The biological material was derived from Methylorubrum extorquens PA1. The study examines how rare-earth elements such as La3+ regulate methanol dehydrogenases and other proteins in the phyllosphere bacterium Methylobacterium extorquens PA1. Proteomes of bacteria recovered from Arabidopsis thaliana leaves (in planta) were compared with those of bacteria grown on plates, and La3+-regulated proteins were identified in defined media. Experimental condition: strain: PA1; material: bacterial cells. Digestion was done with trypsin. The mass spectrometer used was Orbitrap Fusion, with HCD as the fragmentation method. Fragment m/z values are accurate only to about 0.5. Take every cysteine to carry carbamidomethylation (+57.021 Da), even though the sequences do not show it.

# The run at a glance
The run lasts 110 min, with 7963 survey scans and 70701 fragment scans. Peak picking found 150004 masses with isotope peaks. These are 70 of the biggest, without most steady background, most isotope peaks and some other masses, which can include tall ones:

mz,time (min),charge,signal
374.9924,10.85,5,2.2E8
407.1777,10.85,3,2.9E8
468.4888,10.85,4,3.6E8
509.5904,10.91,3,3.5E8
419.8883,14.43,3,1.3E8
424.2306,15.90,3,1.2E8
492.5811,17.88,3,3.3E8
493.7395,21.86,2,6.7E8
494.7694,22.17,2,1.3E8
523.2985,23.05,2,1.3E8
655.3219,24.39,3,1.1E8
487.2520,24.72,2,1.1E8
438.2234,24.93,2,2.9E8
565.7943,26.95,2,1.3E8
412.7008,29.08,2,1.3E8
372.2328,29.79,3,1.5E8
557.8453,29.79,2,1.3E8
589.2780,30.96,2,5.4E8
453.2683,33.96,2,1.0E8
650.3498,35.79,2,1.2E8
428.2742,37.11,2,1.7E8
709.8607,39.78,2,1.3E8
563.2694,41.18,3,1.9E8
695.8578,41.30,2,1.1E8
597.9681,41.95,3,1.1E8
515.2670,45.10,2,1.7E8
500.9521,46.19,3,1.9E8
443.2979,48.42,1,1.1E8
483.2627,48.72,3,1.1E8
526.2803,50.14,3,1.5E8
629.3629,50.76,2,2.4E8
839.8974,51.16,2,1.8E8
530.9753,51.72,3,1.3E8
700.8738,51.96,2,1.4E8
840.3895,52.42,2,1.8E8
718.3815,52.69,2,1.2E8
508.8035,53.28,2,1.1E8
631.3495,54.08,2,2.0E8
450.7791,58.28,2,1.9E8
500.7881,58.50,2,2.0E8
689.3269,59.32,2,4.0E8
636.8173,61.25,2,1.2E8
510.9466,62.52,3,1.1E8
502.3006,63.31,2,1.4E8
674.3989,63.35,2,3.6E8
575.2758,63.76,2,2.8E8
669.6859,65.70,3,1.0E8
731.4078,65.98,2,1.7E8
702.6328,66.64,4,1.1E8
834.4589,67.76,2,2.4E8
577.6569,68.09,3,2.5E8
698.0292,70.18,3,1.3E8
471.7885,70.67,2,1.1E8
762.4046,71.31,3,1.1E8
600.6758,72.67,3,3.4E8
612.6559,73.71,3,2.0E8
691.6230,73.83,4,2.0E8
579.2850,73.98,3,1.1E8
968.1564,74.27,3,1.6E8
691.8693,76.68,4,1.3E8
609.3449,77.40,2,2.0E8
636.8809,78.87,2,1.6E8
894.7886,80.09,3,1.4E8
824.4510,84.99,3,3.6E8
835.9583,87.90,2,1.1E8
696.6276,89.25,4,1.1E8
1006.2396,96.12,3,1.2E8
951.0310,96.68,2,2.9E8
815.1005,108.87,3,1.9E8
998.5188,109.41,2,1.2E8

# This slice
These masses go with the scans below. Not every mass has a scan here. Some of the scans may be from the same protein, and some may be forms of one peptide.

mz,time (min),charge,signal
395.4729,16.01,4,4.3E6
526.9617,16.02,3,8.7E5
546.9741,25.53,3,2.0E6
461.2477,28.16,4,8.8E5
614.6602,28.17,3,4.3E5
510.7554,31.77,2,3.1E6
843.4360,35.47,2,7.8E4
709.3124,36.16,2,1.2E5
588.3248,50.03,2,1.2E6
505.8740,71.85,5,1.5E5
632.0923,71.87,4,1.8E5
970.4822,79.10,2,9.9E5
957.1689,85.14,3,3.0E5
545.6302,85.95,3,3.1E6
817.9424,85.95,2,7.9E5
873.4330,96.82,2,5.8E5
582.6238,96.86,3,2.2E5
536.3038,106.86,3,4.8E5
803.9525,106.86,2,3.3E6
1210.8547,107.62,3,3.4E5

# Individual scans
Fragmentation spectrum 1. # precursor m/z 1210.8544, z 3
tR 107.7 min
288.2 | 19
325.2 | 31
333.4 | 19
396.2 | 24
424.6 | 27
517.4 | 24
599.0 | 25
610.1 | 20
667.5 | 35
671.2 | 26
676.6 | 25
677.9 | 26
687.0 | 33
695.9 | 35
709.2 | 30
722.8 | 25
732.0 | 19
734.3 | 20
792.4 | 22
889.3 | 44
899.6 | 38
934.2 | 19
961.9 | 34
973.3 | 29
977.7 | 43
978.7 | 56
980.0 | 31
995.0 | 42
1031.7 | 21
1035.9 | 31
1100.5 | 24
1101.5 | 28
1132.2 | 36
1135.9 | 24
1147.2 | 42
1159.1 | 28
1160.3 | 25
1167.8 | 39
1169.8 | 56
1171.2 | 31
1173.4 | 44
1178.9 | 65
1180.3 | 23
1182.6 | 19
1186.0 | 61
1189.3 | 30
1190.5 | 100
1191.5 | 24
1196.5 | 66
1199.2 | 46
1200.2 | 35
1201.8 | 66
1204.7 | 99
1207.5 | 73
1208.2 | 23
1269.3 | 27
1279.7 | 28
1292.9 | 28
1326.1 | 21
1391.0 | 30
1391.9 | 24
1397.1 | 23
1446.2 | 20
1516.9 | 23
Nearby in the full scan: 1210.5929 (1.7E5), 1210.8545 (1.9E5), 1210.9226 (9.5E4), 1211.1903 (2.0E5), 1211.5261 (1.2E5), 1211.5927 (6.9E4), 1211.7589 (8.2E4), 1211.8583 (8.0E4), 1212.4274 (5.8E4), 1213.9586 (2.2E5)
Proposed sequence: unidentified

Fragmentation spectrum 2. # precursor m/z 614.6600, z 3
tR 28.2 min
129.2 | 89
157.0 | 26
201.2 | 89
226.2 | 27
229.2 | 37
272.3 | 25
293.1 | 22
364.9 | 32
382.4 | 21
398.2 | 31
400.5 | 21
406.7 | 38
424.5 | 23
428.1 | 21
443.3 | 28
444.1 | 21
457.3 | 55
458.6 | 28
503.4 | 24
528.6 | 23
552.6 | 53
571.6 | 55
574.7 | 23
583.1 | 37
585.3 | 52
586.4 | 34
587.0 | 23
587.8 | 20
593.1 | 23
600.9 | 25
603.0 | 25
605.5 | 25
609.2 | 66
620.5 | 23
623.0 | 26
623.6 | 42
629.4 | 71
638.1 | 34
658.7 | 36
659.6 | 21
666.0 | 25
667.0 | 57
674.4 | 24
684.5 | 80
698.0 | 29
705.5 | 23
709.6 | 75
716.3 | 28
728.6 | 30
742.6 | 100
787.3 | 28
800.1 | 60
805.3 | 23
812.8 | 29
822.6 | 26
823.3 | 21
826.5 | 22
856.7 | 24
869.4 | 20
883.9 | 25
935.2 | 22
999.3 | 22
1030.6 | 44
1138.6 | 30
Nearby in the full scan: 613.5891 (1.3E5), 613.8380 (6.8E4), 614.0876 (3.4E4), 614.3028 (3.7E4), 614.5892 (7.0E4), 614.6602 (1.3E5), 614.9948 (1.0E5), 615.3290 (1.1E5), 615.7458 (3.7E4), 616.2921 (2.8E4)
Proposed sequence: RLGIMSENEKVQAGGPR
Est. probability: 99%
Fragment ions:
129.2 | 89 a1
157.0 | 26 ?
201.2 | 89 ?
226.2 | 27 ?
229.2 | 37 ?
272.3 | 25 y2
293.1 | 22 ?
364.9 | 32 ?
382.4 | 21 ?
398.2 | 31 ?
400.5 | 21 ?
406.7 | 38 y8++
424.5 | 23 ?
428.1 | 21 ?
443.3 | 28 ?
444.1 | 21 ?
457.3 | 55 y5
458.6 | 28 ?
503.4 | 24 ?
528.6 | 23 y10++
552.6 | 53 ?
571.6 | 55 b5
574.7 | 23 ?
583.1 | 37 ?
585.3 | 52 y6
586.4 | 34 ?
587.0 | 23 ?
587.8 | 20 ?
593.1 | 23 y11++
600.9 | 25 ?
603.0 | 25 ?
605.5 | 25 ?
609.2 | 66 ?
620.5 | 23 b11-H2O++
623.0 | 26 ?
623.6 | 42 ?
629.4 | 71 b11++
638.1 | 34 ?
658.7 | 36 b6
659.6 | 21 ?
666.0 | 25 ?
667.0 | 57 ?
674.4 | 24 ?
684.5 | 80 y7
698.0 | 29 ?
705.5 | 23 ?
709.6 | 75 ?
716.3 | 28 ?
728.6 | 30 ?
742.6 | 100 ?
787.3 | 28 y15++ or b7
800.1 | 60 ?
805.3 | 23 ?
812.8 | 29 y8
822.6 | 26 ?
823.3 | 21 ?
826.5 | 22 ?
856.7 | 24 ?
869.4 | 20 ?
883.9 | 25 ?
935.2 | 22 ?
999.3 | 22 ?
1030.6 | 44 b9
1138.6 | 30 ?

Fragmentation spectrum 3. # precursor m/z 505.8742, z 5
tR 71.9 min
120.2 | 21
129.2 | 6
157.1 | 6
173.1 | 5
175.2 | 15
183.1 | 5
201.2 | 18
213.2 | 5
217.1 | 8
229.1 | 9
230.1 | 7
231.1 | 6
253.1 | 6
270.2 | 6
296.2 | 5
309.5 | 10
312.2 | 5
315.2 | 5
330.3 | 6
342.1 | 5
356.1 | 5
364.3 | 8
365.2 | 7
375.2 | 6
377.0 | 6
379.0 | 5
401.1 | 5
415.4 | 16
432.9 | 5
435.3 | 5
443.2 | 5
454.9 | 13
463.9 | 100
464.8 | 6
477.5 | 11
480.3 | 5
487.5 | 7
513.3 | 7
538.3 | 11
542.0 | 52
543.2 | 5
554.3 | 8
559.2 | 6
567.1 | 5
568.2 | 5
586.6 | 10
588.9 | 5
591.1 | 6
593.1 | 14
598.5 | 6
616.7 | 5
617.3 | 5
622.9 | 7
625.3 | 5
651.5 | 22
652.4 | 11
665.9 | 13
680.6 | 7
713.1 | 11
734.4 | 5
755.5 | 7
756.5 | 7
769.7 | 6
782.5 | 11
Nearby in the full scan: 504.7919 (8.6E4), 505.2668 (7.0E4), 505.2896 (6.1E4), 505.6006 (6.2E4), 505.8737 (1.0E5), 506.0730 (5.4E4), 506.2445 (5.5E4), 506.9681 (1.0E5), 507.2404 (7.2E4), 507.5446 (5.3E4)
Proposed sequence: ISEFVFQHLNDIGVPTHFIRR
Est. probability: 99%
Fragment ions:
120.2 | 21 F immonium
129.2 | 6 ?
157.1 | 6 ?
173.1 | 5 ?
175.2 | 15 y1
183.1 | 5 ?
201.2 | 18 b2
213.2 | 5 ?
217.1 | 8 ?
229.1 | 9 ?
230.1 | 7 ?
231.1 | 6 ?
253.1 | 6 ?
270.2 | 6 ?
296.2 | 5 ?
309.5 | 10 ?
312.2 | 5 b3-H2O
315.2 | 5 ?
330.3 | 6 b3
342.1 | 5 ?
356.1 | 5 ?
364.3 | 8 ?
365.2 | 7 ?
375.2 | 6 ?
377.0 | 6 ?
379.0 | 5 ?
401.1 | 5 ?
415.4 | 16 y6++
432.9 | 5 ?
435.3 | 5 ?
443.2 | 5 ?
454.9 | 13 ?
463.9 | 100 y7++
464.8 | 6 ?
477.5 | 11 b4
480.3 | 5 ?
487.5 | 7 ?
513.3 | 7 ?
538.3 | 11 ?
542.0 | 52 y9++
543.2 | 5 ?
554.3 | 8 ?
559.2 | 6 ?
567.1 | 5 ?
568.2 | 5 ?
586.6 | 10 ?
588.9 | 5 ?
591.1 | 6 ?
593.1 | 14 ?
598.5 | 6 y10++
616.7 | 5 ?
617.3 | 5 ?
622.9 | 7 ?
625.3 | 5 ?
651.5 | 22 ?
652.4 | 11 ?
665.9 | 13 b11++
680.6 | 7 ?
713.1 | 11 y12++
734.4 | 5 ?
755.5 | 7 ?
756.5 | 7 ?
769.7 | 6 ?
782.5 | 11 ?

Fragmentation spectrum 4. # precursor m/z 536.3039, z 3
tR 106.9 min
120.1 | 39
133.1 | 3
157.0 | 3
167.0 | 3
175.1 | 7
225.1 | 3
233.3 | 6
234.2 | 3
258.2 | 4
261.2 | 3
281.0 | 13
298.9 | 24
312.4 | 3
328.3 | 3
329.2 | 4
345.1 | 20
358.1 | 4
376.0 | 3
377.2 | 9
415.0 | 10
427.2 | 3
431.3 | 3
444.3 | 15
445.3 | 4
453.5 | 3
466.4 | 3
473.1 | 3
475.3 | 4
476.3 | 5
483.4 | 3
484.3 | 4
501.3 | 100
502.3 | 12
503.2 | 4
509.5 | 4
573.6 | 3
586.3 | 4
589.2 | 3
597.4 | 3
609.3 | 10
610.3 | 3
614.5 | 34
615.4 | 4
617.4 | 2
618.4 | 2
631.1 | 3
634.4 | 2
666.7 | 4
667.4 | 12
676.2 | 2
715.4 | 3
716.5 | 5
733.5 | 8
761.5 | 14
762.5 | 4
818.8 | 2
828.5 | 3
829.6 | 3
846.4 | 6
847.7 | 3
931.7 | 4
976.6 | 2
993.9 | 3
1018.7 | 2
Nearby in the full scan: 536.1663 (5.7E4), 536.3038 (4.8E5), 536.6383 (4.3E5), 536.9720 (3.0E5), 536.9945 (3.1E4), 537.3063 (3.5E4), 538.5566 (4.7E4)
Proposed sequence: VNDFLSGLFLGVGIR
Est. probability: 99%
Fragment ions:
120.1 | 39 F immonium
133.1 | 3 ?
157.0 | 3 ?
167.0 | 3 ?
175.1 | 7 y1
225.1 | 3 ?
233.3 | 6 ?
234.2 | 3 ?
258.2 | 4 ?
261.2 | 3 ?
281.0 | 13 ?
298.9 | 24 ?
312.4 | 3 ?
328.3 | 3 y3-NH3
329.2 | 4 b3
345.1 | 20 y3
358.1 | 4 ?
376.0 | 3 ?
377.2 | 9 ?
415.0 | 10 b8-H2O++
427.2 | 3 ?
431.3 | 3 ?
444.3 | 15 y4
445.3 | 4 y4 M+1
453.5 | 3 ?
466.4 | 3 y9++
473.1 | 3 ?
475.3 | 4 ?
476.3 | 5 b4
483.4 | 3 ?
484.3 | 4 y5-NH3
501.3 | 100 y5
502.3 | 12 y5 M+1
503.2 | 4 ?
509.5 | 4 ?
573.6 | 3 ?
586.3 | 4 ?
589.2 | 3 b5
597.4 | 3 y6-NH3
609.3 | 10 ?
610.3 | 3 ?
614.5 | 34 y6
615.4 | 4 y6 M+1
617.4 | 2 ?
618.4 | 2 ?
631.1 | 3 ?
634.4 | 2 ?
666.7 | 4 ?
667.4 | 12 ?
676.2 | 2 ?
715.4 | 3 ?
716.5 | 5 ?
733.5 | 8 b7
761.5 | 14 y7
762.5 | 4 y7 M+1
818.8 | 2 ?
828.5 | 3 b8-H2O
829.6 | 3 ?
846.4 | 6 b8
847.7 | 3 ?
931.7 | 4 y9
976.6 | 2 ?
993.9 | 3 ?
1018.7 | 2 y10

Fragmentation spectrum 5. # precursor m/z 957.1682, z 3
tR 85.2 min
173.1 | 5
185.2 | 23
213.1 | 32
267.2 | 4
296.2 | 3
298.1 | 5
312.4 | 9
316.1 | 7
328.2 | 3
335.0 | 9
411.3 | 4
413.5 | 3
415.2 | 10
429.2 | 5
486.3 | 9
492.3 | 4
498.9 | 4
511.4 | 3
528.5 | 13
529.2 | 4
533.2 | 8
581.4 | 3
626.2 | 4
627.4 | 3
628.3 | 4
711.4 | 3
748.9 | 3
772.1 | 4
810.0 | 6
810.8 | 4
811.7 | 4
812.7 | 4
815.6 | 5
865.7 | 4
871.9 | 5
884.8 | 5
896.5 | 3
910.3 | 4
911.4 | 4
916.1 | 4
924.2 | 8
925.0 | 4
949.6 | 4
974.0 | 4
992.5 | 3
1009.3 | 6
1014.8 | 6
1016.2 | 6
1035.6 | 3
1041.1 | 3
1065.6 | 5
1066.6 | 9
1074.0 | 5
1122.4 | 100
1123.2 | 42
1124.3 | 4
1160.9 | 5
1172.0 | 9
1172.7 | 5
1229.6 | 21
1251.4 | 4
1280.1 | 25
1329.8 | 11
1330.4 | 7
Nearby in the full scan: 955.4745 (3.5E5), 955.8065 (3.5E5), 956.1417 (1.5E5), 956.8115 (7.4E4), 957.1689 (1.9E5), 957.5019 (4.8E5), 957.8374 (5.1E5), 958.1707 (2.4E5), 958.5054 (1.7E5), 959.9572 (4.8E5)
Proposed sequence: IVVTDVPEAVAGADRVVLPGVGAYADCR
Est. probability: 90%
Fragment ions:
173.1 | 5 ?
185.2 | 23 a2
213.1 | 32 b2
267.2 | 4 ?
296.2 | 3 ?
298.1 | 5 ?
312.4 | 9 b3
316.1 | 7 ?
328.2 | 3 ?
335.0 | 9 y2
411.3 | 4 ?
413.5 | 3 ?
415.2 | 10 ?
429.2 | 5 ?
486.3 | 9 ?
492.3 | 4 ?
498.9 | 4 ?
511.4 | 3 ?
528.5 | 13 b5
529.2 | 4 ?
533.2 | 8 y10++
581.4 | 3 ?
626.2 | 4 ?
627.4 | 3 ?
628.3 | 4 ?
711.4 | 3 ?
748.9 | 3 ?
772.1 | 4 ?
810.0 | 6 ?
810.8 | 4 ?
811.7 | 4 ?
812.7 | 4 ?
815.6 | 5 ?
865.7 | 4 ?
871.9 | 5 ?
884.8 | 5 ?
896.5 | 3 ?
910.3 | 4 ?
911.4 | 4 ?
916.1 | 4 ?
924.2 | 8 ?
925.0 | 4 ?
949.6 | 4 ?
974.0 | 4 ?
992.5 | 3 ?
1009.3 | 6 ?
1014.8 | 6 ?
1016.2 | 6 ?
1035.6 | 3 ?
1041.1 | 3 ?
1065.6 | 5 y10
1066.6 | 9 a11
1074.0 | 5 ?
1122.4 | 100 y22++
1123.2 | 42 ?
1124.3 | 4 ?
1160.9 | 5 ?
1172.0 | 9 y23++
1172.7 | 5 ?
1229.6 | 21 ?
1251.4 | 4 ?
1280.1 | 25 y25++
1329.8 | 11 ?
1330.4 | 7 ?

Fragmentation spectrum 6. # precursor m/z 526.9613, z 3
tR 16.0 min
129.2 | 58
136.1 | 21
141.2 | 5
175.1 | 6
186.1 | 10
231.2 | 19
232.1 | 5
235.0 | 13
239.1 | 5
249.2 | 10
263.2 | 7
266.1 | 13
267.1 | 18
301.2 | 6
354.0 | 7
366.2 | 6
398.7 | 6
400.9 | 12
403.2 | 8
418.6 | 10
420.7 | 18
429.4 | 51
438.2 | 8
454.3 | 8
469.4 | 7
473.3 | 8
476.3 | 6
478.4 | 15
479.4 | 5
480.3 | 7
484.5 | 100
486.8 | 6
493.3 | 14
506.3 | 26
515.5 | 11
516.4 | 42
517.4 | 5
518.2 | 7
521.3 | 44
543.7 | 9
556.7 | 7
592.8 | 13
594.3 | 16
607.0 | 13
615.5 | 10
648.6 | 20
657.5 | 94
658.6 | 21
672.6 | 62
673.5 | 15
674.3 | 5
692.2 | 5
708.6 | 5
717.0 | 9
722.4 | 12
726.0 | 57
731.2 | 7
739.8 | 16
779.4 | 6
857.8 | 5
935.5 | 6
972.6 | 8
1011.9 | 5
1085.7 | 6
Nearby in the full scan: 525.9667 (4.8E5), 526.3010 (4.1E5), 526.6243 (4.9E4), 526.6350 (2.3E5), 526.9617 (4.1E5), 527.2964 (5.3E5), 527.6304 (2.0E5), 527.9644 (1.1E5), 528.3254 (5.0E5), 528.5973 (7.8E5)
Proposed sequence: KHEVIDGKGVLNNR
Est. probability: 99%
Fragment ions:
129.2 | 58 ?
136.1 | 21 ?
141.2 | 5 ?
175.1 | 6 y1
186.1 | 10 ?
231.2 | 19 ?
232.1 | 5 ?
235.0 | 13 ?
239.1 | 5 ?
249.2 | 10 b2-NH3
263.2 | 7 ?
266.1 | 13 b2
267.1 | 18 ?
301.2 | 6 ?
354.0 | 7 ?
366.2 | 6 ?
398.7 | 6 ?
400.9 | 12 y7++
403.2 | 8 y3
418.6 | 10 ?
420.7 | 18 ?
429.4 | 51 y8++
438.2 | 8 ?
454.3 | 8 b8++
469.4 | 7 ?
473.3 | 8 ?
476.3 | 6 b4-H2O
478.4 | 15 ?
479.4 | 5 ?
480.3 | 7 ?
484.5 | 100 y13+++
486.8 | 6 y9++
493.3 | 14 ?
506.3 | 26 ?
515.5 | 11 ?
516.4 | 42 y4
517.4 | 5 y4 M+1
518.2 | 7 ?
521.3 | 44 p-H2O+++
543.7 | 9 y10++
556.7 | 7 ?
592.8 | 13 y11++
594.3 | 16 ?
607.0 | 13 ?
615.5 | 10 y5
648.6 | 20 y12-H2O++
657.5 | 94 y12++
658.6 | 21 ?
672.6 | 62 y6
673.5 | 15 y6 M+1
674.3 | 5 ?
692.2 | 5 ?
708.6 | 5 ?
717.0 | 9 y13-H2O++
722.4 | 12 b6
726.0 | 57 y13++
731.2 | 7 ?
739.8 | 16 ?
779.4 | 6 b7
857.8 | 5 ?
935.5 | 6 ?
972.6 | 8 y9
1011.9 | 5 ?
1085.7 | 6 y10

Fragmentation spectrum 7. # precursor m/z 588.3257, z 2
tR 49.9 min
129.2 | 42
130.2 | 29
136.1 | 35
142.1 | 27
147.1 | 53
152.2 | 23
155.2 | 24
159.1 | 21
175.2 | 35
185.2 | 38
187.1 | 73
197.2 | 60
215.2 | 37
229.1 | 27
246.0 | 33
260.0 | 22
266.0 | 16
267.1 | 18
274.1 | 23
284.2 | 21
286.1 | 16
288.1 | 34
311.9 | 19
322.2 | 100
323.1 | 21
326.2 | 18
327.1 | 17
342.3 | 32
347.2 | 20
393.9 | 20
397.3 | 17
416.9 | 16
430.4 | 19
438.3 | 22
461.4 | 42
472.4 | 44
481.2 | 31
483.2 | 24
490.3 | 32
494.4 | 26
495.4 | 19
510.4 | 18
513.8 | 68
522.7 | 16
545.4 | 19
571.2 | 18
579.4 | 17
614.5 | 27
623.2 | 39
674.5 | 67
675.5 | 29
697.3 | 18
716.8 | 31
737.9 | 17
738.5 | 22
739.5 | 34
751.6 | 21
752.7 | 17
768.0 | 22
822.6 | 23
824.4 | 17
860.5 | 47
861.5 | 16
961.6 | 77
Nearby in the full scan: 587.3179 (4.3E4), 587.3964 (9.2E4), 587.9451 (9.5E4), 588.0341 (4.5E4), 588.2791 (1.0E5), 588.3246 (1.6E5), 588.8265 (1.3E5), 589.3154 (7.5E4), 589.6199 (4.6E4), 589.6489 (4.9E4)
Proposed sequence: ITTWNVNSIK
Est. probability: 99%
Fragment ions:
129.2 | 42 y1-H2O
130.2 | 29 ?
136.1 | 35 ?
142.1 | 27 ?
147.1 | 53 y1
152.2 | 23 ?
155.2 | 24 ?
159.1 | 21 W immonium
175.2 | 35 ?
185.2 | 38 ?
187.1 | 73 a2
197.2 | 60 b2-H2O
215.2 | 37 b2
229.1 | 27 ?
246.0 | 33 ?
260.0 | 22 ?
266.0 | 16 ?
267.1 | 18 ?
274.1 | 23 ?
284.2 | 21 ?
286.1 | 16 ?
288.1 | 34 a3
311.9 | 19 ?
322.2 | 100 ?
323.1 | 21 ?
326.2 | 18 ?
327.1 | 17 ?
342.3 | 32 ?
347.2 | 20 y3
393.9 | 20 ?
397.3 | 17 ?
416.9 | 16 ?
430.4 | 19 ?
438.3 | 22 ?
461.4 | 42 y4
472.4 | 44 ?
481.2 | 31 ?
483.2 | 24 ?
490.3 | 32 ?
494.4 | 26 ?
495.4 | 19 ?
510.4 | 18 ?
513.8 | 68 ?
522.7 | 16 ?
545.4 | 19 ?
571.2 | 18 ?
579.4 | 17 p-H2O++
614.5 | 27 ?
623.2 | 39 ?
674.5 | 67 y6
675.5 | 29 y6 M+1
697.3 | 18 ?
716.8 | 31 ?
737.9 | 17 ?
738.5 | 22 ?
739.5 | 34 ?
751.6 | 21 ?
752.7 | 17 ?
768.0 | 22 ?
822.6 | 23 ?
824.4 | 17 ?
860.5 | 47 y7
861.5 | 16 y7 M+1
961.6 | 77 y8

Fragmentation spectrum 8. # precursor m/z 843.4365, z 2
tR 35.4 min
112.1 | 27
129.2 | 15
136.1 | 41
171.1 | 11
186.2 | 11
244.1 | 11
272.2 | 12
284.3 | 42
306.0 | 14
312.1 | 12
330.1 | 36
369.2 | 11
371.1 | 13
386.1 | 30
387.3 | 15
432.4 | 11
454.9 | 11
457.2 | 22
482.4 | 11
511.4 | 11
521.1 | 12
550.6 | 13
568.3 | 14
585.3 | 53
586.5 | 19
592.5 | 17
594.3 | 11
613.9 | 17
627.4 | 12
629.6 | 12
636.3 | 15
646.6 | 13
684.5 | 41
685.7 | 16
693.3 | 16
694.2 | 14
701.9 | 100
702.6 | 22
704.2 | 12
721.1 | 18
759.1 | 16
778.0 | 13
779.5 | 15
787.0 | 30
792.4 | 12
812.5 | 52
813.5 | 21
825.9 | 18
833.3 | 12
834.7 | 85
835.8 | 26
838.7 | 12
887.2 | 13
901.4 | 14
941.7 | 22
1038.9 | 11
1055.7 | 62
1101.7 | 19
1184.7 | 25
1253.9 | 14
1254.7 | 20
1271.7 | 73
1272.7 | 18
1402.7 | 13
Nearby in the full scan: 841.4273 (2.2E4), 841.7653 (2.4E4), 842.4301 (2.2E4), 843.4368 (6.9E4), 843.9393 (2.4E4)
Against scan 2, the neutral mass is about 156.10 Da lighter. The peaks in common include that scan's y2, y5, y6, y7 and y8.
Proposed sequence: LGIMSENEKVQAGGPR
Est. probability: 99%
Fragment ions:
112.1 | 27 ?
129.2 | 15 ?
136.1 | 41 ?
171.1 | 11 b2
186.2 | 11 ?
244.1 | 11 ?
272.2 | 12 y2
284.3 | 42 b3
306.0 | 14 ?
312.1 | 12 ?
330.1 | 36 ?
369.2 | 11 ?
371.1 | 13 ?
386.1 | 30 y4
387.3 | 15 ?
432.4 | 11 ?
454.9 | 11 ?
457.2 | 22 y5
482.4 | 11 ?
511.4 | 11 ?
521.1 | 12 ?
550.6 | 13 ?
568.3 | 14 y6-NH3
585.3 | 53 y6
586.5 | 19 y6 M+1
592.5 | 17 ?
594.3 | 11 ?
613.9 | 17 ?
627.4 | 12 ?
629.6 | 12 ?
636.3 | 15 y12++
646.6 | 13 ?
684.5 | 41 y7
685.7 | 16 ?
693.3 | 16 ?
694.2 | 14 ?
701.9 | 100 y13++
702.6 | 22 ?
704.2 | 12 ?
721.1 | 18 ?
759.1 | 16 ?
778.0 | 13 ?
779.5 | 15 ?
787.0 | 30 y15++
792.4 | 12 ?
812.5 | 52 y8
813.5 | 21 y8 M+1
825.9 | 18 ?
833.3 | 12 ?
834.7 | 85 p-H2O++
835.8 | 26 ?
838.7 | 12 ?
887.2 | 13 ?
901.4 | 14 ?
941.7 | 22 y9
1038.9 | 11 ?
1055.7 | 62 y10
1101.7 | 19 b10
1184.7 | 25 y11
1253.9 | 14 ?
1254.7 | 20 y12-NH3
1271.7 | 73 y12
1272.7 | 18 y12 M+1
1402.7 | 13 y13

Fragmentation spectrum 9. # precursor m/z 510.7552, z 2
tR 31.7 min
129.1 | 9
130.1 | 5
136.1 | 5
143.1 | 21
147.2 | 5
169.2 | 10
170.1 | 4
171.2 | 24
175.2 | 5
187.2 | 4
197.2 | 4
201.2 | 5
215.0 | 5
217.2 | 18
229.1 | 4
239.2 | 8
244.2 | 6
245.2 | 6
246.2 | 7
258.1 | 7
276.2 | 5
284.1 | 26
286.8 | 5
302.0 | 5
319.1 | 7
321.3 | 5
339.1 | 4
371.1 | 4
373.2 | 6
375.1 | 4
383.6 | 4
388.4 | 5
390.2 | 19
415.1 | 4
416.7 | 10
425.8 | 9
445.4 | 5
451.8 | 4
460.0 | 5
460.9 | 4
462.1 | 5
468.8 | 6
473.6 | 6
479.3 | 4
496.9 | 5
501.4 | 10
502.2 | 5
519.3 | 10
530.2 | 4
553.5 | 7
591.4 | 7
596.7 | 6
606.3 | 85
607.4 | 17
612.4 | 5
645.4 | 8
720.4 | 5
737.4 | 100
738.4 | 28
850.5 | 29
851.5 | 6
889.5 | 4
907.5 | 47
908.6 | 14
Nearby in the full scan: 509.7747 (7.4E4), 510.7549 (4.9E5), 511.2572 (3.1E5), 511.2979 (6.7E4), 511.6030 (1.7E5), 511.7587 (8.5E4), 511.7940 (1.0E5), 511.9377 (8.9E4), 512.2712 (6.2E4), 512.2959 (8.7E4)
Relative to scan 8, the neutral mass is about 665.36 Da lighter. Shared peaks include that scan's b2 and b3. Shifted by that mass: scan 8's y8 to 147.2 (y1 here), y9 to 276.2 (y2 here), y10 to 390.2 (y3 here), y11 to 519.3 (y4 here), y12 to 606.3 (y5 here).
Proposed sequence: LGIMSENEK
Est. probability: 99%
Fragment ions:
129.1 | 9 y1-H2O
130.1 | 5 ?
136.1 | 5 ?
143.1 | 21 a2
147.2 | 5 y1
169.2 | 10 ?
170.1 | 4 ?
171.2 | 24 b2
175.2 | 5 ?
187.2 | 4 ?
197.2 | 4 ?
201.2 | 5 ?
215.0 | 5 ?
217.2 | 18 ?
229.1 | 4 ?
239.2 | 8 ?
244.2 | 6 ?
245.2 | 6 ?
246.2 | 7 ?
258.1 | 7 ?
276.2 | 5 y2
284.1 | 26 b3
286.8 | 5 ?
302.0 | 5 ?
319.1 | 7 ?
321.3 | 5 ?
339.1 | 4 ?
371.1 | 4 ?
373.2 | 6 ?
375.1 | 4 ?
383.6 | 4 ?
388.4 | 5 ?
390.2 | 19 y3
415.1 | 4 ?
416.7 | 10 y7-H2O++
425.8 | 9 y7++
445.4 | 5 ?
451.8 | 4 ?
460.0 | 5 ?
460.9 | 4 ?
462.1 | 5 ?
468.8 | 6 ?
473.6 | 6 ?
479.3 | 4 ?
496.9 | 5 ?
501.4 | 10 ?
502.2 | 5 ?
519.3 | 10 y4
530.2 | 4 ?
553.5 | 7 ?
591.4 | 7 ?
596.7 | 6 ?
606.3 | 85 y5
607.4 | 17 y5 M+1
612.4 | 5 ?
645.4 | 8 ?
720.4 | 5 y6-NH3
737.4 | 100 y6
738.4 | 28 y6 M+1
850.5 | 29 y7
851.5 | 6 y7 M+1
889.5 | 4 y8-H2O
907.5 | 47 y8
908.6 | 14 y8 M+1

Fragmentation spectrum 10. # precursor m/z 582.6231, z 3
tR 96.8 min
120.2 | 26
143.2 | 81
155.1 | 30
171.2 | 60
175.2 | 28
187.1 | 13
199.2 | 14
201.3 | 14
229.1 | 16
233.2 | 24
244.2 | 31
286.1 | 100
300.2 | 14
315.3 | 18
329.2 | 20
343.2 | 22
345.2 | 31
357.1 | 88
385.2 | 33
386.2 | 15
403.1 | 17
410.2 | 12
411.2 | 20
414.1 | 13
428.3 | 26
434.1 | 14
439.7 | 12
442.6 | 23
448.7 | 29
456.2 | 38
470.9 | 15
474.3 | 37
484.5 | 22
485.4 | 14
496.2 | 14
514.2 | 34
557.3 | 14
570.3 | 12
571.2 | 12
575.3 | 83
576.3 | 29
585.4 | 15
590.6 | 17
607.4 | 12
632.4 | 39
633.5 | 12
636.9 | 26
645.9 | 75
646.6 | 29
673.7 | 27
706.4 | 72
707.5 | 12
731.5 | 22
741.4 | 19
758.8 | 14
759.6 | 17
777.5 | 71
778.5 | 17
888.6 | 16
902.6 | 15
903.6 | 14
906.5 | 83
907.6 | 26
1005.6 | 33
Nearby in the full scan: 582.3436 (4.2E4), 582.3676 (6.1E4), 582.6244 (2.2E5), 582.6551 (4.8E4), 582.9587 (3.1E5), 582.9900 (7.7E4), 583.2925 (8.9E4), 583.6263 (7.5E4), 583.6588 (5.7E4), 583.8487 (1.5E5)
Proposed sequence: GLDAVPGMVEAMTEAVR
Est. probability: 99%
Fragment ions:
120.2 | 26 ?
143.2 | 81 a2
155.1 | 30 ?
171.2 | 60 b2
175.2 | 28 y1
187.1 | 13 ?
199.2 | 14 ?
201.3 | 14 ?
229.1 | 16 ?
233.2 | 24 ?
244.2 | 31 ?
286.1 | 100 b3
300.2 | 14 ?
315.3 | 18 ?
329.2 | 20 a4
343.2 | 22 ?
345.2 | 31 y3
357.1 | 88 b4
385.2 | 33 ?
386.2 | 15 ?
403.1 | 17 ?
410.2 | 12 ?
411.2 | 20 ?
414.1 | 13 ?
428.3 | 26 a5
434.1 | 14 ?
439.7 | 12 ?
442.6 | 23 ?
448.7 | 29 ?
456.2 | 38 b5
470.9 | 15 ?
474.3 | 37 y4
484.5 | 22 ?
485.4 | 14 ?
496.2 | 14 ?
514.2 | 34 ?
557.3 | 14 y5-H2O
570.3 | 12 ?
571.2 | 12 ?
575.3 | 83 y5
576.3 | 29 y5 M+1
585.4 | 15 ?
590.6 | 17 ?
607.4 | 12 ?
632.4 | 39 ?
633.5 | 12 ?
636.9 | 26 b13++ or y12-H2O++
645.9 | 75 y12++
646.6 | 29 ?
673.7 | 27 ?
706.4 | 72 y6
707.5 | 12 y6 M+1
731.5 | 22 ?
741.4 | 19 b8
758.8 | 14 ?
759.6 | 17 ?
777.5 | 71 y7
778.5 | 17 y7 M+1
888.6 | 16 ?
902.6 | 15 ?
903.6 | 14 ?
906.5 | 83 y8
907.6 | 26 y8 M+1
1005.6 | 33 y9

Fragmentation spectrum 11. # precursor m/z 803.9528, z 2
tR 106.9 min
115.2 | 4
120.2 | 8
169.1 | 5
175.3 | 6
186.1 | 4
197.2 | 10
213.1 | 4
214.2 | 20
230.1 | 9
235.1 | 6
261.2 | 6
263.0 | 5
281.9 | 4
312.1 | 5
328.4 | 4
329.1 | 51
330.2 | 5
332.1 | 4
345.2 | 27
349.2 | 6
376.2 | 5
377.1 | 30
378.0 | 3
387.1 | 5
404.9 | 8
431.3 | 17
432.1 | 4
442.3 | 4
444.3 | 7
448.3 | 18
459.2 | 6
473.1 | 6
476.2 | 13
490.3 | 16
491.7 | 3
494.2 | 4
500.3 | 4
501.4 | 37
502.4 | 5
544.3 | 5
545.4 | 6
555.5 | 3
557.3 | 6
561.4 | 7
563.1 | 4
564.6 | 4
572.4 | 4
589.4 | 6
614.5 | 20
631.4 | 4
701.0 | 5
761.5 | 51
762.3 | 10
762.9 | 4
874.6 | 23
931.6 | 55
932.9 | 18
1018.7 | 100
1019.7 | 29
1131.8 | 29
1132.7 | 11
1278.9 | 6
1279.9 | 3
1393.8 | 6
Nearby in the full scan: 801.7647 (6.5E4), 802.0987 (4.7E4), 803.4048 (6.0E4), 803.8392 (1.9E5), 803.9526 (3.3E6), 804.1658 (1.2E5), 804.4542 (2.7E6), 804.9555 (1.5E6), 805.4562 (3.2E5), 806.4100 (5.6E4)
The same neutral mass as scan 4, at another charge and at about the same time. Recurring here: that scan's y1, y3, y4, y5, y6, y7, y9 and y10.
Proposed sequence: VNDFLSGLFLGVGIR
Est. probability: 99%
Fragment ions:
115.2 | 4 ?
120.2 | 8 F immonium
169.1 | 5 ?
175.3 | 6 y1
186.1 | 4 a2
197.2 | 10 b2-NH3
213.1 | 4 ?
214.2 | 20 b2
230.1 | 9 ?
235.1 | 6 ?
261.2 | 6 ?
263.0 | 5 ?
281.9 | 4 ?
312.1 | 5 b3-NH3
328.4 | 4 ?
329.1 | 51 b3
330.2 | 5 ?
332.1 | 4 ?
345.2 | 27 y3
349.2 | 6 ?
376.2 | 5 ?
377.1 | 30 ?
378.0 | 3 ?
387.1 | 5 ?
404.9 | 8 ?
431.3 | 17 ?
432.1 | 4 ?
442.3 | 4 ?
444.3 | 7 y4
448.3 | 18 a4
459.2 | 6 b4-NH3
473.1 | 6 ?
476.2 | 13 b4
490.3 | 16 ?
491.7 | 3 ?
494.2 | 4 ?
500.3 | 4 ?
501.4 | 37 y5
502.4 | 5 y5 M+1
544.3 | 5 ?
545.4 | 6 ?
555.5 | 3 ?
557.3 | 6 ?
561.4 | 7 a5
563.1 | 4 ?
564.6 | 4 ?
572.4 | 4 b5-NH3
589.4 | 6 b5
614.5 | 20 y6
631.4 | 4 ?
701.0 | 5 ?
761.5 | 51 y7
762.3 | 10 y7 M+1
762.9 | 4 ?
874.6 | 23 y8
931.6 | 55 y9
932.9 | 18 ?
1018.7 | 100 y10
1019.7 | 29 y10 M+1
1131.8 | 29 y11
1132.7 | 11 y11 M+1
1278.9 | 6 y12
1279.9 | 3 y12 M+1
1393.8 | 6 y13

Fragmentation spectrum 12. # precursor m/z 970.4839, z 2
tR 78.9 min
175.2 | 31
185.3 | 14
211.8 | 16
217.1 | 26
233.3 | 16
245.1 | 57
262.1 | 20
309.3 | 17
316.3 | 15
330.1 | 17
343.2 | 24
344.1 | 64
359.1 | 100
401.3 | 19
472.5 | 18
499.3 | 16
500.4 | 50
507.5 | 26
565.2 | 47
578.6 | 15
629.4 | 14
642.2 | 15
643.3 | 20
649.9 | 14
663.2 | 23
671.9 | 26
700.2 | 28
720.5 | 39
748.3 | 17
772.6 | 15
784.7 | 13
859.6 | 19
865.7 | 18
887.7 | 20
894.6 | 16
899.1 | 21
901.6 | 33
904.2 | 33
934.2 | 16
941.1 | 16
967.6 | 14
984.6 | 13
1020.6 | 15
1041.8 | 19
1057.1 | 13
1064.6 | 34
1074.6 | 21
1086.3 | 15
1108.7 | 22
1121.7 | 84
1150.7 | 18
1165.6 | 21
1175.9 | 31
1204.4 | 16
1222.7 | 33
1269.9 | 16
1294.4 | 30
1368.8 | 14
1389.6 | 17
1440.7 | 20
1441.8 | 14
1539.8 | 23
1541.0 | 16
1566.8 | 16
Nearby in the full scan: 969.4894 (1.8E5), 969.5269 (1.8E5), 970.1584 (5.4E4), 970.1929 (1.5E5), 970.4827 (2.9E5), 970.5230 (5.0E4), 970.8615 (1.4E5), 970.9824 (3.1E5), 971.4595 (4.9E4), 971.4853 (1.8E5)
Proposed sequence: GVPFVFATGYEENAVPSR
Est. probability: 99%
Fragment ions:
175.2 | 31 y1
185.3 | 14 ?
211.8 | 16 ?
217.1 | 26 ?
233.3 | 16 ?
245.1 | 57 ?
262.1 | 20 y2
309.3 | 17 ?
316.3 | 15 ?
330.1 | 17 ?
343.2 | 24 ?
344.1 | 64 ?
359.1 | 100 y3
401.3 | 19 b4
472.5 | 18 ?
499.3 | 16 ?
500.4 | 50 b5
507.5 | 26 ?
565.2 | 47 ?
578.6 | 15 ?
629.4 | 14 b6-H2O
642.2 | 15 ?
643.3 | 20 ?
649.9 | 14 ?
663.2 | 23 ?
671.9 | 26 ?
700.2 | 28 ?
720.5 | 39 ?
748.3 | 17 ?
772.6 | 15 y7
784.7 | 13 ?
859.6 | 19 ?
865.7 | 18 ?
887.7 | 20 ?
894.6 | 16 ?
899.1 | 21 ?
901.6 | 33 y8
904.2 | 33 ?
934.2 | 16 ?
941.1 | 16 ?
967.6 | 14 ?
984.6 | 13 ?
1020.6 | 15 ?
1041.8 | 19 ?
1057.1 | 13 ?
1064.6 | 34 y9
1074.6 | 21 ?
1086.3 | 15 ?
1108.7 | 22 ?
1121.7 | 84 y10
1150.7 | 18 b11-H2O
1165.6 | 21 ?
1175.9 | 31 ?
1204.4 | 16 ?
1222.7 | 33 y11
1269.9 | 16 ?
1294.4 | 30 ?
1368.8 | 14 ?
1389.6 | 17 ?
1440.7 | 20 y13
1441.8 | 14 y13 M+1
1539.8 | 23 y14
1541.0 | 16 ?
1566.8 | 16 ?

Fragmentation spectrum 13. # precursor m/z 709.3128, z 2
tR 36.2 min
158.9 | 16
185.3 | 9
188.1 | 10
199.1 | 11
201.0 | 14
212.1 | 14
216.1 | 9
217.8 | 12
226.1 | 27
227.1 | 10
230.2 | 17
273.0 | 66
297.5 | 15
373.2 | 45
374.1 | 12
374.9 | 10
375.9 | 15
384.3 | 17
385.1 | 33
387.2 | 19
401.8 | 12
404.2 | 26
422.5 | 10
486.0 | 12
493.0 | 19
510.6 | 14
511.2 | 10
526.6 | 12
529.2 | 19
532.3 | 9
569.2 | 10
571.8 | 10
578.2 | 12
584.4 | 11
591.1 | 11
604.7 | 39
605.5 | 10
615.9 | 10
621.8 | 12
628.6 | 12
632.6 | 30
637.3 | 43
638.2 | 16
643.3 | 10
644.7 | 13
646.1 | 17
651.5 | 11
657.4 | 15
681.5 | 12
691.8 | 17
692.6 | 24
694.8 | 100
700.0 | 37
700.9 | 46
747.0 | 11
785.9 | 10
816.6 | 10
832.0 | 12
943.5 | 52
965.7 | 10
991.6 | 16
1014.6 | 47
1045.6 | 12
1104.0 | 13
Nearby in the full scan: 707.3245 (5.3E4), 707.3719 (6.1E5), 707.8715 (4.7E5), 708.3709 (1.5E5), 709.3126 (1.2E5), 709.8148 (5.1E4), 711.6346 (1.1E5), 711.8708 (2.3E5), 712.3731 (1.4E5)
Proposed sequence: [Carbamyl]-DNMAGTQFHPEK
Est. probability: 55%
Fragment ions:
158.9 | 16 b1
185.3 | 9 ?
188.1 | 10 ?
199.1 | 11 ?
201.0 | 14 ?
212.1 | 14 ?
216.1 | 9 ?
217.8 | 12 ?
226.1 | 27 ?
227.1 | 10 ?
230.2 | 17 ?
273.0 | 66 b2
297.5 | 15 ?
373.2 | 45 y3
374.1 | 12 y3 M+1
374.9 | 10 ?
375.9 | 15 ?
384.3 | 17 ?
385.1 | 33 ?
387.2 | 19 b3-NH3
401.8 | 12 ?
404.2 | 26 b3
422.5 | 10 ?
486.0 | 12 ?
493.0 | 19 ?
510.6 | 14 ?
511.2 | 10 ?
526.6 | 12 ?
529.2 | 19 ?
532.3 | 9 b5
569.2 | 10 ?
571.8 | 10 ?
578.2 | 12 ?
584.4 | 11 ?
591.1 | 11 ?
604.7 | 39 ?
605.5 | 10 ?
615.9 | 10 ?
621.8 | 12 ?
628.6 | 12 ?
632.6 | 30 ?
637.3 | 43 ?
638.2 | 16 ?
643.3 | 10 ?
644.7 | 13 ?
646.1 | 17 ?
651.5 | 11 ?
657.4 | 15 y5
681.5 | 12 ?
691.8 | 17 ?
692.6 | 24 ?
694.8 | 100 ?
700.0 | 37 p-H2O++
700.9 | 46 ?
747.0 | 11 ?
785.9 | 10 ?
816.6 | 10 ?
832.0 | 12 ?
943.5 | 52 y8
965.7 | 10 ?
991.6 | 16 ?
1014.6 | 47 y9
1045.6 | 12 b9
1104.0 | 13 ?

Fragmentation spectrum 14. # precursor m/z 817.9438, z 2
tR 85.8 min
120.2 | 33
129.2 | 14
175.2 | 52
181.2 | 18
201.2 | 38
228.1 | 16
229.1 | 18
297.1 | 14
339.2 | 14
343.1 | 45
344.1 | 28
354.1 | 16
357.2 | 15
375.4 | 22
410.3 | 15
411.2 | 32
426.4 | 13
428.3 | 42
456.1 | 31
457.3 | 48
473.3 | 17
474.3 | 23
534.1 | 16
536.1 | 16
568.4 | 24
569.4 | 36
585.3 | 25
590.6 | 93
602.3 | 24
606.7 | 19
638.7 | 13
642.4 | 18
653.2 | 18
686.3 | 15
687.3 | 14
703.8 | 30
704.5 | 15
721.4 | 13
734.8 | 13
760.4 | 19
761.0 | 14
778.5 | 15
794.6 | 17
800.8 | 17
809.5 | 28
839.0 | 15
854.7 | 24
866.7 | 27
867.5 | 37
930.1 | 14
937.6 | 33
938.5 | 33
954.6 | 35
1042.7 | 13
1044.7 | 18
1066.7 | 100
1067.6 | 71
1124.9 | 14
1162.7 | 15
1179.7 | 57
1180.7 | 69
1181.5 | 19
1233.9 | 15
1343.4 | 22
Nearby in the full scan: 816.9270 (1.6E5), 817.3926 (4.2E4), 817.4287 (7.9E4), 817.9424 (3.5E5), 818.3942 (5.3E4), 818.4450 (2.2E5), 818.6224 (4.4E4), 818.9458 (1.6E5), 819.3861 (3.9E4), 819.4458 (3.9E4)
Proposed sequence: DLGGLIEAYTEVAKR
Est. probability: 99%
Fragment ions:
120.2 | 33 ?
129.2 | 14 ?
175.2 | 52 y1
181.2 | 18 ?
201.2 | 38 a2
228.1 | 16 ?
229.1 | 18 b2
297.1 | 14 ?
339.2 | 14 ?
343.1 | 45 b4
344.1 | 28 ?
354.1 | 16 ?
357.2 | 15 y3-NH3
375.4 | 22 ?
410.3 | 15 ?
411.2 | 32 ?
426.4 | 13 ?
428.3 | 42 a5
456.1 | 31 b5
457.3 | 48 ?
473.3 | 17 y4
474.3 | 23 ?
534.1 | 16 y9++
536.1 | 16 ?
568.4 | 24 ?
569.4 | 36 b6
585.3 | 25 y5-NH3
590.6 | 93 y10++
602.3 | 24 y5
606.7 | 19 ?
638.7 | 13 ?
642.4 | 18 ?
653.2 | 18 ?
686.3 | 15 ?
687.3 | 14 ?
703.8 | 30 ?
704.5 | 15 ?
721.4 | 13 ?
734.8 | 13 ?
760.4 | 19 y14++
761.0 | 14 ?
778.5 | 15 ?
794.6 | 17 ?
800.8 | 17 ?
809.5 | 28 ?
839.0 | 15 ?
854.7 | 24 ?
866.7 | 27 y7
867.5 | 37 ?
930.1 | 14 ?
937.6 | 33 y8
938.5 | 33 ?
954.6 | 35 ?
1042.7 | 13 ?
1044.7 | 18 ?
1066.7 | 100 y9
1067.6 | 71 y9 M+1
1124.9 | 14 ?
1162.7 | 15 b11 or y10-NH3
1179.7 | 57 y10
1180.7 | 69 ?
1181.5 | 19 ?
1233.9 | 15 ?
1343.4 | 22 ?

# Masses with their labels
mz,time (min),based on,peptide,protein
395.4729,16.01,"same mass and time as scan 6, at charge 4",KHEVIDGKGVLNNR,purC
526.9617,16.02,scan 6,KHEVIDGKGVLNNR,purC
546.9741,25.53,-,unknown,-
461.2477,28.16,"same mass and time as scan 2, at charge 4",RLGIMSENEKVQAGGPR,purC
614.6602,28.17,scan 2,RLGIMSENEKVQAGGPR,purC
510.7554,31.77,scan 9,LGIMSENEK,purC
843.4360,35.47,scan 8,LGIMSENEKVQAGGPR,purC
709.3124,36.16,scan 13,[Carbamyl]-DNMAGTQFHPEK (uncertain),"hisH, if the peptide is right"
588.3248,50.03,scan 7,ITTWNVNSIK,Exodeoxyribonuclease III (A0A1S1P581)
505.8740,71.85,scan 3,ISEFVFQHLNDIGVPTHFIRR,purC
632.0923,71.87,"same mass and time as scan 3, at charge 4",ISEFVFQHLNDIGVPTHFIRR,purC
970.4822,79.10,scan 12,GVPFVFATGYEENAVPSR,Response regulator (A0A1S1P890)
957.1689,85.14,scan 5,IVVTDVPEAVAGADRVVLPGVGAYADCR,hisH
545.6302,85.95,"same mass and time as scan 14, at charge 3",DLGGLIEAYTEVAKR,purC
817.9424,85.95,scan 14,DLGGLIEAYTEVAKR,purC
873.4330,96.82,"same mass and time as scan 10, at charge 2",GLDAVPGMVEAMTEAVR,hisH
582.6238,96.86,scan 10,GLDAVPGMVEAMTEAVR,hisH
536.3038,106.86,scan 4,VNDFLSGLFLGVGIR,purC
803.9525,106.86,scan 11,VNDFLSGLFLGVGIR,purC
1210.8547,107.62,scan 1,unknown,-

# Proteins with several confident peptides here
- Scans 2, 3, 4, 6, 8, 9, 11 and 14: 7 peptides of Phosphoribosylaminoimidazole-succinocarboxamide synthase (purC, B7L1X6, Methylorubrum extorquens). These scans cover residues 49-83, 168-182 and 231-261 of its 264 residues.
- Scans 5 and 10: 2 peptides of Imidazole glycerol phosphate synthase subunit HisH (hisH, A0A2N9ARJ9, Methylorubrum extorquens). These scans cover residues 204-231 and 233-249 of its 387 residues. Scan 13 may belong here too.